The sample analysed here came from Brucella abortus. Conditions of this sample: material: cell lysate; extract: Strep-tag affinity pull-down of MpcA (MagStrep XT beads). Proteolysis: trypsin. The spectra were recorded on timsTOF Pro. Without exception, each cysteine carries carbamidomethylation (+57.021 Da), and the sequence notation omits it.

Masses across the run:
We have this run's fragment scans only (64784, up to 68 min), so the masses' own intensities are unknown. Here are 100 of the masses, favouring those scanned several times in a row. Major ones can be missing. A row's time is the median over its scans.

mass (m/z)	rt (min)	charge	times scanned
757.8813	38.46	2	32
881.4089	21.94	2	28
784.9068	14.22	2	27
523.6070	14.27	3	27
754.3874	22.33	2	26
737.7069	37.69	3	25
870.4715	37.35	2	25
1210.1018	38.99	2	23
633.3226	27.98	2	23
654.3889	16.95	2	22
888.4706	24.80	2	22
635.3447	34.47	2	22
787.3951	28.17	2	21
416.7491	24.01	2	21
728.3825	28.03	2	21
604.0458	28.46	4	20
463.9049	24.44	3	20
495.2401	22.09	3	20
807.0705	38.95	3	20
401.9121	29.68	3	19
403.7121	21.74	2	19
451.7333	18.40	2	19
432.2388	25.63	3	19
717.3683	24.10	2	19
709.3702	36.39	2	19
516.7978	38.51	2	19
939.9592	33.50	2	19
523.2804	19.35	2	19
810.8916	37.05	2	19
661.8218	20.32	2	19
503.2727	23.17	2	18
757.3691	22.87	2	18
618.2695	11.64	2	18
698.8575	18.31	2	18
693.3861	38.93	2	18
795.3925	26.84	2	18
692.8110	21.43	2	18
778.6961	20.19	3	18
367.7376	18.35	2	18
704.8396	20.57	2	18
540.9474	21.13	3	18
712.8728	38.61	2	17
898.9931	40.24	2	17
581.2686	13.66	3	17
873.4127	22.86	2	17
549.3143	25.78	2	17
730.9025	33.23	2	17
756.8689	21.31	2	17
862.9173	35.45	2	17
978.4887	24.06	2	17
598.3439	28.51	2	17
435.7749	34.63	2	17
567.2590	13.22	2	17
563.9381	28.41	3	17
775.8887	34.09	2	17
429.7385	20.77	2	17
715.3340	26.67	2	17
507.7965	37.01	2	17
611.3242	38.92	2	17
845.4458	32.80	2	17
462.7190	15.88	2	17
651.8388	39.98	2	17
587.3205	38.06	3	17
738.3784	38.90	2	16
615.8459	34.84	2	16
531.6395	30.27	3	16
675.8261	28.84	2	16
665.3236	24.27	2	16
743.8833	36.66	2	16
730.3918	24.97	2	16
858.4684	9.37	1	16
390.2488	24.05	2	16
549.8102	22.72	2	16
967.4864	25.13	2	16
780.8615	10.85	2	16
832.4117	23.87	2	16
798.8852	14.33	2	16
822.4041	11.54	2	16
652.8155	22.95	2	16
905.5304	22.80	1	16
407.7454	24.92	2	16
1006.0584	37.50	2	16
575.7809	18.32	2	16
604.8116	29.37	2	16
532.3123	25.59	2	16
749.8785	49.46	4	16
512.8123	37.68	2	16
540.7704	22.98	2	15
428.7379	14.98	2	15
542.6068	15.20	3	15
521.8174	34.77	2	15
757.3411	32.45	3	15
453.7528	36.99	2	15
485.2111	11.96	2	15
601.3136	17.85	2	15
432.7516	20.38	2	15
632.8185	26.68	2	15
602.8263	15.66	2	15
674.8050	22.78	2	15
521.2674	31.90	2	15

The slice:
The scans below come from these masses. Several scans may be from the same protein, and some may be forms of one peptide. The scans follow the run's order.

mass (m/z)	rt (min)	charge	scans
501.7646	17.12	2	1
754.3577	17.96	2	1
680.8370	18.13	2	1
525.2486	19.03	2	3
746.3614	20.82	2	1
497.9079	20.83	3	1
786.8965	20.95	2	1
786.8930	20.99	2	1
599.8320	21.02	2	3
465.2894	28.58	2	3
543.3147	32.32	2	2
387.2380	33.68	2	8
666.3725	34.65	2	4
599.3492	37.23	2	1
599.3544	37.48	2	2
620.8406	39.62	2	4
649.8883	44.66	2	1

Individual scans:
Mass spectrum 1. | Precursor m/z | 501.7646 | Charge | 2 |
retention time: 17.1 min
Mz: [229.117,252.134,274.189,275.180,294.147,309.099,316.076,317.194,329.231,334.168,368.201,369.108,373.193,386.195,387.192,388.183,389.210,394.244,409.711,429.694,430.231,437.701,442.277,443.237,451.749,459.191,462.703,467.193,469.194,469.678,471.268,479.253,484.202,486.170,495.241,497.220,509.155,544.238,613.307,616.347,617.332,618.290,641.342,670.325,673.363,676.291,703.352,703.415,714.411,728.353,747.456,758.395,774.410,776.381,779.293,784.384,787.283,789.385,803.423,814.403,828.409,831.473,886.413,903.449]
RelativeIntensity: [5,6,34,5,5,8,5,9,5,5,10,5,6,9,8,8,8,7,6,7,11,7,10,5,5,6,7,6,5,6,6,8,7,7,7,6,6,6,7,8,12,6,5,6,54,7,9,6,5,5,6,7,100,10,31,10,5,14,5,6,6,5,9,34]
Best match: VETGNIDVR (0.99)
From: UPF0434 protein BruAb2_0341 (BruAb2_0341, Q579B2)
Matched peaks:
y7 774.410
y6 673.363
y8 903.449
y2 274.189
y8-NH3 886.413
b4 387.192
y5 616.347
y3 389.210
b5-NH3 484.202
b8 828.409
b2 229.117

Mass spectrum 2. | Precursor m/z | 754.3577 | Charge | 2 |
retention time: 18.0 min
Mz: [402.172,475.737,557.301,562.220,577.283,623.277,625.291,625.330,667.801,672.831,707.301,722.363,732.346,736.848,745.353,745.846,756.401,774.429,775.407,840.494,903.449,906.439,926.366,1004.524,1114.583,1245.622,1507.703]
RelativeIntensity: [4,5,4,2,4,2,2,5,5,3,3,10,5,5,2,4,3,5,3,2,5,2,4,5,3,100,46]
Best match: M(+15.99)DDKVETGNIDVR (0.60)
From: UPF0434 protein BruAb2_0341 (BruAb2_0341, Q579B2), if the peptide is right
Matched peaks:
y11 1245.622
p 1507.703
y8 903.449
p-NH3^2 745.846
y10-NH3^2 557.301
y7-H2O 756.401
p-H2O^2 745.353

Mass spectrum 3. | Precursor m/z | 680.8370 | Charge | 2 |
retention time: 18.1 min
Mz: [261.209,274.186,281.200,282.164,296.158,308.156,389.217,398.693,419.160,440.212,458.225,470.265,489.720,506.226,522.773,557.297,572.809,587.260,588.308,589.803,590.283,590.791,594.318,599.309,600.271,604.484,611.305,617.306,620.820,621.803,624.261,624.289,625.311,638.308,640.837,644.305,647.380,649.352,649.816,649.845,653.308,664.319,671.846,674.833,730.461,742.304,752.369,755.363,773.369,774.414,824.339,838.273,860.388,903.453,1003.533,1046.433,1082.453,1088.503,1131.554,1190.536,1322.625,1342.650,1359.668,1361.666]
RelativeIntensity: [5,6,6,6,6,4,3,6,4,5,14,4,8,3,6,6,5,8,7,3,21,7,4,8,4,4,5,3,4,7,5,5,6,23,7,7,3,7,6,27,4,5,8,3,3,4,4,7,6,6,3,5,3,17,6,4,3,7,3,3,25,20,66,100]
Against scan 1, the neutral mass is about 358.14 Da heavier. Shared peaks include scan 1's y2, y3, y7 and y8. Shifted by that mass: scan 1's b2 to 587.260 (b5 here).
Best match: DDKVETGNIDVR (0.90)
From: UPF0434 protein BruAb2_0341 (BruAb2_0341, Q579B2)
Matched peaks:
y8 903.453
b4 458.225
y5-NH3 599.309
b5 587.260
p-H2O^2 671.846
y2 274.186
y7 774.414
y10-NH3^2 557.297
b4-H2O 440.212
y3 389.217

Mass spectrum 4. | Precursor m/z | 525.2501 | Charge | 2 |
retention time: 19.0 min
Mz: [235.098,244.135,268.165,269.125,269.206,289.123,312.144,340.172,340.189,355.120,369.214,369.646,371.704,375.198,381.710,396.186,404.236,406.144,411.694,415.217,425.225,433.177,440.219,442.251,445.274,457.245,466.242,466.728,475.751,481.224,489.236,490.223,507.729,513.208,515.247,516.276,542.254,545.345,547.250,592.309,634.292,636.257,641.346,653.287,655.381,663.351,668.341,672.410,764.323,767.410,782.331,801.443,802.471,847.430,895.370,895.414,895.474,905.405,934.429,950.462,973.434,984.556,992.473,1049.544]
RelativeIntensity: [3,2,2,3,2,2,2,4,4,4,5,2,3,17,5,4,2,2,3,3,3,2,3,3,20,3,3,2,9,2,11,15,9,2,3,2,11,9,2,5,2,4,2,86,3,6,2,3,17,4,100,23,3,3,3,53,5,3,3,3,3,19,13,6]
Best match: GPLEYDAER (0.99)
From: UPF0434 protein BruAb2_0341 (BruAb2_0341, Q579B2)
Matched peaks:
y6 782.331
y5 653.287
y7 895.414
y3 375.198
y6-H2O 764.323
y4 490.223
y8 992.473
b5-H2O 542.254
y5-NH3 636.257
int. PLE 340.189
b3 268.165

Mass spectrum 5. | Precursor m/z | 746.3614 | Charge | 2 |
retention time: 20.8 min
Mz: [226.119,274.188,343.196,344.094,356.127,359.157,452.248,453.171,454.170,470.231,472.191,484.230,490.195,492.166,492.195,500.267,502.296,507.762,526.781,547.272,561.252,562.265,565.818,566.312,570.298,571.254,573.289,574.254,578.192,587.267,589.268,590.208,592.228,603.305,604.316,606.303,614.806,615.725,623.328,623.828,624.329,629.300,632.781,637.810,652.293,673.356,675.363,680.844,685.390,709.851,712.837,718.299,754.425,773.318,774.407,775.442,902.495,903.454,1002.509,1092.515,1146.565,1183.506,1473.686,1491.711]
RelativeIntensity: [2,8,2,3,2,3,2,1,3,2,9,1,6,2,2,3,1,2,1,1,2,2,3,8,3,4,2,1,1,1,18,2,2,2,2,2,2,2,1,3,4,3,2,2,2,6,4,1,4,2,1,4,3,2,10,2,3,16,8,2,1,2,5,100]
Relative to scan 3, the neutral mass is about 131.05 Da heavier. The peaks in common include that scan's y2, y7 and y8. Moved by the same mass: scan 3's b4 to 589.268 (b5 here), b5 to 718.299 (b6 here).
Best match: MDDKVETGNIDVR (0.99)
From: UPF0434 protein BruAb2_0341 (BruAb2_0341, Q579B2)
Matched peaks:
p 1491.711
b5 589.268
y8 903.454
y7 774.407
b4-H2O 472.191
y2 274.188
y9 1002.509
y6 673.356
b4 490.195
b6 718.299
b5-H2O 571.254
y10^2 565.818
b3-H2O 344.094
int. DDK 359.157
int. DKV 343.196
y11-NH3^2 614.806
y4 502.296
y12^2 680.844
y11^2 623.328

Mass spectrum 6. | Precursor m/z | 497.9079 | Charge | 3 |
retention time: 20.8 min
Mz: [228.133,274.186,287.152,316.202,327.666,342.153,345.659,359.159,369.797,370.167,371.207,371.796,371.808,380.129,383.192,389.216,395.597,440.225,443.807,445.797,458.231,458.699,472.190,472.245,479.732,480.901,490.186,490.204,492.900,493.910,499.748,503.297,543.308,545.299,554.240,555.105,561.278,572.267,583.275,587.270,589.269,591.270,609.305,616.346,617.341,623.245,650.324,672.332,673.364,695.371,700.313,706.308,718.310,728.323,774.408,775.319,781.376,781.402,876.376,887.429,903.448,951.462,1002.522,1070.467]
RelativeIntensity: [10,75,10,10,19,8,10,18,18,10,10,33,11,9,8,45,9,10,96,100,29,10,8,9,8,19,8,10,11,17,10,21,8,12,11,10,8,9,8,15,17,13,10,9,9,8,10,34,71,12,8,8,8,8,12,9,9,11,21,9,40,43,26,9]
The same neutral mass as scan 5, at another charge and at about the same time. Shared peaks include that scan's b4, b5, b6, y2, y6, y7, y8 and y9.
Best match: MDDKVETGNIDVR (0.99)
From: UPF0434 protein BruAb2_0341 (BruAb2_0341, Q579B2)
Matched peaks:
y2 274.186
y6 673.364
y3 389.216
y8 903.448
y12-NH3^2 672.332
y9 1002.522
b8 876.376
int. DDK 359.159
b5 589.269
y7 774.408
y3-H2O 371.207
b4 490.204
y5 616.346
b4-H2O 472.190
b6 718.310

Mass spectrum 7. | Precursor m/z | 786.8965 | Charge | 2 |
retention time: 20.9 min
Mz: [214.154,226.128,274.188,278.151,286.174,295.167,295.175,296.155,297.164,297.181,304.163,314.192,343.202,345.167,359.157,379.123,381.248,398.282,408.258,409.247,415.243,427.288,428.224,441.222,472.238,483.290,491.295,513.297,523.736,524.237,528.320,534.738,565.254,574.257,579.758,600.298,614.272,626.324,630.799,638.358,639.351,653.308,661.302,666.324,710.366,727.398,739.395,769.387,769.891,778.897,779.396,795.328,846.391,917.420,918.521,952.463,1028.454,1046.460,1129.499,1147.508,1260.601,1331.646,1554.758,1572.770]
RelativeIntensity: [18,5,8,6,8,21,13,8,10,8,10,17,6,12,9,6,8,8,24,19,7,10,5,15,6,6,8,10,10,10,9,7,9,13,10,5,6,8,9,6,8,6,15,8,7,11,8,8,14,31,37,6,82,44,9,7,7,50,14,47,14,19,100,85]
Best match: QIALTEAGQGYHER (0.99)
From: Transcriptional regulator, LysR family (BruAb2_0173, Q579R7)
Matched peaks:
p 1572.770
y7 846.391
y9 1046.460
y10 1147.508
y8 917.420
b4-H2O 408.258
y12 1331.646
b4-NH3 409.247
a2 214.154
y5 661.302
y3 441.222
y11 1260.601
y10-H2O 1129.499
b3-H2O 295.175
y10^2 574.257
b7 727.398
y9^2 isotope 524.237
y9^2 523.736
y2 304.163
y10-H2O^2 565.254
y11^2 630.799
int. TEAG 359.157
int. ALT 286.174
y12^2 666.324
b3-NH3 296.155
b7-NH3 710.366
y9-H2O 1028.454
b10-NH3 952.463
b6-H2O 638.358

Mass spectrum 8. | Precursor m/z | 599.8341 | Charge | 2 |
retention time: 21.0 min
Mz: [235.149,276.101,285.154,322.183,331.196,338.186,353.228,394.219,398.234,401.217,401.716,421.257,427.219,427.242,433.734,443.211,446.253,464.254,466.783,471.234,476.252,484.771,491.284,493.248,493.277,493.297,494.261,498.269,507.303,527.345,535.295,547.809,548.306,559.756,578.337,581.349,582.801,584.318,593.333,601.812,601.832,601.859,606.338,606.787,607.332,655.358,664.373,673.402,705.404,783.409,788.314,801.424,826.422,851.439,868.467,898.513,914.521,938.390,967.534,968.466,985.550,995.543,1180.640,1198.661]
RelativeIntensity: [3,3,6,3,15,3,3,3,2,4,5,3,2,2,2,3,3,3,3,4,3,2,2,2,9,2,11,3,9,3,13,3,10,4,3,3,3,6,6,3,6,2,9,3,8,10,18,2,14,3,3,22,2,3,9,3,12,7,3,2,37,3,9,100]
Best match: NVAIHAVYPSK (0.99)
From: Transcriptional regulator, LysR family (BruAb2_0173, Q579R7)
Matched peaks:
p 1198.661
y9 985.550
y7 801.424
y6 664.373
y3 331.196
b7 705.404
b5 535.295
y8 914.521
y4 494.261
b8 868.467
y9^2 493.277
b6 606.338
a5 507.303
y5 593.333
b3 285.154
int. HAVY 471.234
y7^2 401.217
int. VAIH 421.257
b8-NH3 851.439
y7-H2O 783.409
y4-H2O 476.252
y9-H2O 967.534
a6 578.337
y9-NH3^2 484.771
b4 398.234

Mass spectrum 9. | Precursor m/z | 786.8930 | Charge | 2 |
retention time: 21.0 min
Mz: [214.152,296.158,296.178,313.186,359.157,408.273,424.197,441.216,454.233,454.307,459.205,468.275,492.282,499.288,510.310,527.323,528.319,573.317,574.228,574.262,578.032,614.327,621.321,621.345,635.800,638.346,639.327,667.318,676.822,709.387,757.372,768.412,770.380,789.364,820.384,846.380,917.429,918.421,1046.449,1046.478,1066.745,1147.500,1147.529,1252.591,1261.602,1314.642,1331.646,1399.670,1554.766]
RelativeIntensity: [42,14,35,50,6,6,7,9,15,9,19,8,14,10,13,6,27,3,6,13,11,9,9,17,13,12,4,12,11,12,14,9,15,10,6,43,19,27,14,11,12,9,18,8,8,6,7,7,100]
Same precursor as scan 7 and at about the same time. Recurring here: that scan's y3, y7, y8, y9, y10, y10^2 and y12.
Best match: QIALTEAGQGYHER (0.99)
From: Transcriptional regulator, LysR family (BruAb2_0173, Q579R7)
Matched peaks:
b3 313.186
y7 846.380
a2 214.152
y8 917.429
b3-NH3 296.158
y10^2 574.262
b7-H2O 709.387
b6-H2O 638.346
y9 1046.478
y6 789.364
y3 441.216
y10 1147.500
b12-NH3 1252.591
y3-NH3 424.197
y12 1331.646
int. TEAG 359.157
b5 527.323
b6-NH3 639.327

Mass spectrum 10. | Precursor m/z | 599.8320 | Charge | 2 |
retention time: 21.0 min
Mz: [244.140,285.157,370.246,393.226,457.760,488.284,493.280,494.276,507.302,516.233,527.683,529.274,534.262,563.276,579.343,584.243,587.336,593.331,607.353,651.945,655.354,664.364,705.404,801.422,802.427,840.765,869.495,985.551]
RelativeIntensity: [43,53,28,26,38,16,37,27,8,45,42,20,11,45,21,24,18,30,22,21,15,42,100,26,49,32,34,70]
Same precursor as scan 8 and at about the same time. Shared peaks include scan 8's b3, b7, y5, y6, y7, y9 and y9^2.
Best match: NVAIHAVYPSK (0.99)
From: Transcriptional regulator, LysR family (BruAb2_0173, Q579R7)
Matched peaks:
b7 705.404
y9 985.551
b3 285.157
y6 664.364
y8^2 457.760
y9^2 493.280
y5 593.331
int. AIHA 393.226
y7 801.422

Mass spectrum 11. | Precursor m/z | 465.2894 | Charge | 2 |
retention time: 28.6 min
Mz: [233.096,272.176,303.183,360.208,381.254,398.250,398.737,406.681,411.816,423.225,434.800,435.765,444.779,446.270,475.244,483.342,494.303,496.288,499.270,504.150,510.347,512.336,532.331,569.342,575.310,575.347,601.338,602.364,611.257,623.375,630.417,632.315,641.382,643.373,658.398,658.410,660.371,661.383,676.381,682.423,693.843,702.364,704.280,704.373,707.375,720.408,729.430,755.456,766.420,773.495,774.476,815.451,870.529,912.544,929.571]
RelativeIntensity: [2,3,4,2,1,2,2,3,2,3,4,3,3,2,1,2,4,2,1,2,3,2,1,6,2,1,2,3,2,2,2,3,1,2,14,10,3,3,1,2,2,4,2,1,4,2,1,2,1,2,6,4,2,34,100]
Best match: RIFVAAPR (0.90)
From: Transcriptional regulator, LysR family (BruAb2_0173, Q579R7)
Matched peaks:
p 929.571
b6 658.398
y6 660.371
y2 272.176
y5-NH3 496.288
b7 755.456
b6-NH3 641.382

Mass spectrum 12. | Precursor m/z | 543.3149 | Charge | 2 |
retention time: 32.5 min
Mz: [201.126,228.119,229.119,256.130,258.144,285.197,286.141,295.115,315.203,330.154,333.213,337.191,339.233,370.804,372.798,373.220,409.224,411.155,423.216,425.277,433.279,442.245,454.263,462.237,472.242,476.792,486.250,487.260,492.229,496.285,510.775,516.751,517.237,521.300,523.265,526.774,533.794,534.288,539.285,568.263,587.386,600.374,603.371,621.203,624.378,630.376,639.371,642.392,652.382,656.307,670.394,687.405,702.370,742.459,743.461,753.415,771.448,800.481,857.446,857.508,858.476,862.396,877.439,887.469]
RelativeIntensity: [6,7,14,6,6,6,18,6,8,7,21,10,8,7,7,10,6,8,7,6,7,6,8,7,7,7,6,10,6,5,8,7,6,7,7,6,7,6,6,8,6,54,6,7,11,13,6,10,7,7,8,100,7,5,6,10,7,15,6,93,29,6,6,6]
Best match: DLGLSPAVVSK (0.99)
From: Transcriptional regulator, LysR family (BruAb2_0173, Q579R7)
Matched peaks:
y7 687.405
y9 857.508
y6 600.374
y3 333.213
b3 286.141
y8 800.481
b2 229.119
b8 753.415
y3-H2O 315.203
y10-H2O^2 476.792
int. SPA 256.130
a3 258.144
a2 201.126
b5 486.250

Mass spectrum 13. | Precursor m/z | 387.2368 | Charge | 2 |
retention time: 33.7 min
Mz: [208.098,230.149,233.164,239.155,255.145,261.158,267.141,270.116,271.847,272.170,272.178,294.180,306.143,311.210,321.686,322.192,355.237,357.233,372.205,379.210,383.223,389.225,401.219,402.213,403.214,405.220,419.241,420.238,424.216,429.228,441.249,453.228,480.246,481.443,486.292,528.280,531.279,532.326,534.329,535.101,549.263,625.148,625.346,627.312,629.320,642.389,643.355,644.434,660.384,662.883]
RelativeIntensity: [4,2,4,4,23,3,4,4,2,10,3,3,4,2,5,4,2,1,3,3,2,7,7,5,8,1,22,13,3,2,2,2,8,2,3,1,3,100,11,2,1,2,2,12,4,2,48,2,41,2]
Best match: none found

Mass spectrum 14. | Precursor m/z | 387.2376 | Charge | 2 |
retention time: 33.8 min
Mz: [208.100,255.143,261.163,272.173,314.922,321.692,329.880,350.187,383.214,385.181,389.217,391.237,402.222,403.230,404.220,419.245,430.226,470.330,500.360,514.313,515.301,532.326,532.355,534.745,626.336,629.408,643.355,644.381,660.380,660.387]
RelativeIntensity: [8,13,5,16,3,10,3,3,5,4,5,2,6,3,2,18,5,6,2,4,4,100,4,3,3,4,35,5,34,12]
Best match: no confident match

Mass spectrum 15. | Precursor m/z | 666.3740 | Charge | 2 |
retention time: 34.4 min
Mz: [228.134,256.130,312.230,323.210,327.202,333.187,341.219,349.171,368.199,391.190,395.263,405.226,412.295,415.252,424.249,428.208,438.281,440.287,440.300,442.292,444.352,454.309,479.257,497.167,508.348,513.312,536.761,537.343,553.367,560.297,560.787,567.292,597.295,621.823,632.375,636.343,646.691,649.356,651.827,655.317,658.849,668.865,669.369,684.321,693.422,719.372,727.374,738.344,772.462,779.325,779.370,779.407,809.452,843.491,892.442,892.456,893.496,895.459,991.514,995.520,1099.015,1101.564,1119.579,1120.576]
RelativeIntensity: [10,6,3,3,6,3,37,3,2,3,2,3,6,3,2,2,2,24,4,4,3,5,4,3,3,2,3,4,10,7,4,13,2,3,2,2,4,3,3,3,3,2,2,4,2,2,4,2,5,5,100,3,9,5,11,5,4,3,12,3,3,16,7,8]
Best match: LVQVLPDYAASR (0.99)
From: Transcriptional regulator, LysR family (BruAb2_0173, Q579R7)
Matched peaks:
y7 779.370
b3 341.219
b4 440.287
y10-H2O 1101.564
y5 567.292
y9 991.514
int. VQ 228.134
b5 553.367
y10 isotope 1120.576
y10 1119.579
y10^2 560.297
int. VQV 327.202
a4 412.295
y8 892.456
b3-H2O 323.210
y3 333.187

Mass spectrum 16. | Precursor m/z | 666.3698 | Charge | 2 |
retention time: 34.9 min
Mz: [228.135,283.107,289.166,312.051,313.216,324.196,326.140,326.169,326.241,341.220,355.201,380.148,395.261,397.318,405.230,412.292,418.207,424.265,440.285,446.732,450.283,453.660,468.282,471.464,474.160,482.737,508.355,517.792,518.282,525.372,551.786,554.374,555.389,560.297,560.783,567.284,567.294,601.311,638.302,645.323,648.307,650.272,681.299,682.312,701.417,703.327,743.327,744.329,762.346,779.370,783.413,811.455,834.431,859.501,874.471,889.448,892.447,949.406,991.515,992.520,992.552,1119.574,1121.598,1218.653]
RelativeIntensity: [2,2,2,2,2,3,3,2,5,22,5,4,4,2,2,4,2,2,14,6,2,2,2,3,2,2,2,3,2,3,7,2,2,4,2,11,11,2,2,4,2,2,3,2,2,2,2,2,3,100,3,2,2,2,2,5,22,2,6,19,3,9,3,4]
The same precursor as scan 15. Recurring here: that scan's b3, b4, y5, y7, y8, y9, y10 and y10^2.
Best match: LVQVLPDYAASR (0.99)
From: Transcriptional regulator, LysR family (BruAb2_0173, Q579R7)
Matched peaks:
y7 779.370
y8 892.447
b3 341.220
b4 440.285
y5 567.284
y10 1119.574
y10-NH3^2 551.786
y9 991.515
y8^2 446.732
y10^2 560.297
y11 1218.653
a4 412.292
y7-NH3 762.346
b3-NH3 324.196
int. VQ 228.135
y11-NH3^2 601.311
y6 682.312
int. LPD 326.169

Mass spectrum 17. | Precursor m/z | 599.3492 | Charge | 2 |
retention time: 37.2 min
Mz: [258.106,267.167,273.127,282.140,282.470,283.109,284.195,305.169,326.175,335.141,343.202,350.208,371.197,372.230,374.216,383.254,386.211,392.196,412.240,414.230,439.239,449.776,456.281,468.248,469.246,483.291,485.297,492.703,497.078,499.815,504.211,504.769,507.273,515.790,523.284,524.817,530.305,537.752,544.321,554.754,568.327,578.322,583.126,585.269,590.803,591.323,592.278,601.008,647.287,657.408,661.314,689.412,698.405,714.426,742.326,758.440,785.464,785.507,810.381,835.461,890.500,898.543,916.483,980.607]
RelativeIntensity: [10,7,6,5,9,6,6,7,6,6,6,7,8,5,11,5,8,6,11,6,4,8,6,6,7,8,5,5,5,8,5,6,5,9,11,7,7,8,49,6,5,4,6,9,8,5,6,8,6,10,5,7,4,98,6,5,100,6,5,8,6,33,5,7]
Best match: EAVLAGLGIAQR (0.99)
From: Transcriptional regulator, LysR family (BruAb2_0173, Q579R7)
Matched peaks:
y8 785.464
y7 714.426
y5 544.321
y9 898.543
y3 374.216
b6-H2O 523.284
y6 657.408
y9^2 449.776
y10-NH3 980.607
int. AVL 284.195
b3-H2O 282.140

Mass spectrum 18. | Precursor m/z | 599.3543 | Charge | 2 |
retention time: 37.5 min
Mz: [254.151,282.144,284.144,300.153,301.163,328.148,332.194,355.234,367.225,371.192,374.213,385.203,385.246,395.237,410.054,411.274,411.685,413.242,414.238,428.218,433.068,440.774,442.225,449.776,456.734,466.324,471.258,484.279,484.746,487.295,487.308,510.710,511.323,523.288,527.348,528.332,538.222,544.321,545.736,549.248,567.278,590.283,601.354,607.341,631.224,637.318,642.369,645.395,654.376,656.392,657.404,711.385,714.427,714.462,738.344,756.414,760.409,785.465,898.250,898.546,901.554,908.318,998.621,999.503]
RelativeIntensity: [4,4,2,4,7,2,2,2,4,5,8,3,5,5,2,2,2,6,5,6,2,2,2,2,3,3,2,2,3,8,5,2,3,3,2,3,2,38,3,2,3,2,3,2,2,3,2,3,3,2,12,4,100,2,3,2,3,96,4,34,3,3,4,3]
The same precursor as scan 17 and at about the same time. The peaks in common include that scan's y3, y5, y6, y7, y8, y9 and y9^2.
Best match: EAVLAGLGIAQR (0.99)
From: Transcriptional regulator, LysR family (BruAb2_0173, Q579R7)
Matched peaks:
y7 714.427
y8 785.465
y5 544.321
y9 898.546
y6 657.404
y3 374.213
y4 487.295
b4 413.242
a4 385.246
b3-H2O 282.144
b3 300.153
b7 654.376
b6-H2O 523.288
y9^2 449.776
int. AVLA 355.234
b5 484.279

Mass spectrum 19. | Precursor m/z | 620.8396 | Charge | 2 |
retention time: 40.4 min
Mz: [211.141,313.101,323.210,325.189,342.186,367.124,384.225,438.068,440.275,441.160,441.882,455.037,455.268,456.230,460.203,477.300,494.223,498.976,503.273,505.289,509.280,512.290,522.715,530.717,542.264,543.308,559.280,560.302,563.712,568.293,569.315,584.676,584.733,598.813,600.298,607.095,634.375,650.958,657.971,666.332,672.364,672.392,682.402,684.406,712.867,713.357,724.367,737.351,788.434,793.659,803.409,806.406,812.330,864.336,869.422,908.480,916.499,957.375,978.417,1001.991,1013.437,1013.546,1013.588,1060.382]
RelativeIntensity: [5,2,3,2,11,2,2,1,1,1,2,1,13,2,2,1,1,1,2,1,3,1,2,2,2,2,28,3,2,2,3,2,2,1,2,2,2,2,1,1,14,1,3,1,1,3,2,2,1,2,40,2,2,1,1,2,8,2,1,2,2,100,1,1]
Best match: GGIPIMLPSEAR (0.90)
From: UPF0434 protein BruAb2_0341 (BruAb2_0341, Q579B2)
Matched peaks:
y9 1013.546
y7 803.409
y5 559.280
y6 672.364
int. IPIM 455.268
int. PIM 342.186
y8 916.499
b6 569.315
b7 682.402
y5-NH3 542.264
b4 325.189

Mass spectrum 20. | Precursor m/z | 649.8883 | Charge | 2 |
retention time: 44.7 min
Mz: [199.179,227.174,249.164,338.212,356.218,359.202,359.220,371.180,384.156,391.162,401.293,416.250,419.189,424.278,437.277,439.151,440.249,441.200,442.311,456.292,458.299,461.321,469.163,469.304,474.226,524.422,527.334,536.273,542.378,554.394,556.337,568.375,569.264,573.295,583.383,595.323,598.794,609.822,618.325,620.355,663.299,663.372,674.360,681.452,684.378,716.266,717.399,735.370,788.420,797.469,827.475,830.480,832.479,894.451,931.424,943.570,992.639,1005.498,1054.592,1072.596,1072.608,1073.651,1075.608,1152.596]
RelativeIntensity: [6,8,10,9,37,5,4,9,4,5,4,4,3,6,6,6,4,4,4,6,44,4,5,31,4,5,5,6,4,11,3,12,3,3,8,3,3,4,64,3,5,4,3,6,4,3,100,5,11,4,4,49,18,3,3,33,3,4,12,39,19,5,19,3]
Best match: LLELLVCPLTK (0.99)
From: UPF0434 protein BruAb2_0341 (BruAb2_0341, Q579B2)
Matched peaks:
y6 717.399
y5 618.325
y7 830.480
y4 458.299
b3 356.218
y8 943.570
b4 469.304
y9 1072.608
y9-H2O 1054.592
b3-H2O 338.212
b2 227.174
a2 199.179
b6 681.452
y6^2 359.202

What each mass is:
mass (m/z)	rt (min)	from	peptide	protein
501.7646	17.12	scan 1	VETGNIDVR	BruAb2_0341
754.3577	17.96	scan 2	M(+15.99)DDKVETGNIDVR (uncertain)	BruAb2_0341, if the peptide is right
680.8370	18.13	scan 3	DDKVETGNIDVR	BruAb2_0341
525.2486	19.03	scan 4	GPLEYDAER	BruAb2_0341
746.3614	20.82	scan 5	MDDKVETGNIDVR	BruAb2_0341
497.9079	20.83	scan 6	MDDKVETGNIDVR	BruAb2_0341
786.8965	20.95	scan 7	QIALTEAGQGYHER	Transcriptional regulator, LysR family (Q579R7)
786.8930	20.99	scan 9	QIALTEAGQGYHER	Transcriptional regulator, LysR family (Q579R7)
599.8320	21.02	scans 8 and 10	NVAIHAVYPSK	Transcriptional regulator, LysR family (Q579R7)
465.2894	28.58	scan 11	RIFVAAPR	Transcriptional regulator, LysR family (Q579R7)
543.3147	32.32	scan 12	DLGLSPAVVSK	Transcriptional regulator, LysR family (Q579R7)
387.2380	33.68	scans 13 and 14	not assigned	-
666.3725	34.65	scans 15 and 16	LVQVLPDYAASR	Transcriptional regulator, LysR family (Q579R7)
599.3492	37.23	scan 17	EAVLAGLGIAQR	Transcriptional regulator, LysR family (Q579R7)
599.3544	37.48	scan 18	EAVLAGLGIAQR	Transcriptional regulator, LysR family (Q579R7)
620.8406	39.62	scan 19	GGIPIMLPSEAR	BruAb2_0341
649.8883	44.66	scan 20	LLELLVCPLTK	BruAb2_0341

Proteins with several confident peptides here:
- Scans 1, 3, 4, 5, 6, 19 and 20: 6 peptides of UPF0434 protein BruAb2_0341 (BruAb2_0341, Q579B2). These scans cover residues 1-33 and 49-60 of its 64 residues. Scan 2 may belong here too.
- Scans 7, 8, 9, 10, 11, 12, 15, 16, 17 and 18: 6 peptides of Transcriptional regulator, LysR family (BruAb2_0173, Q579R7). These scans cover residues 26-36, 56-69, 164-171, 226-237 and 251-273 of its 306 residues.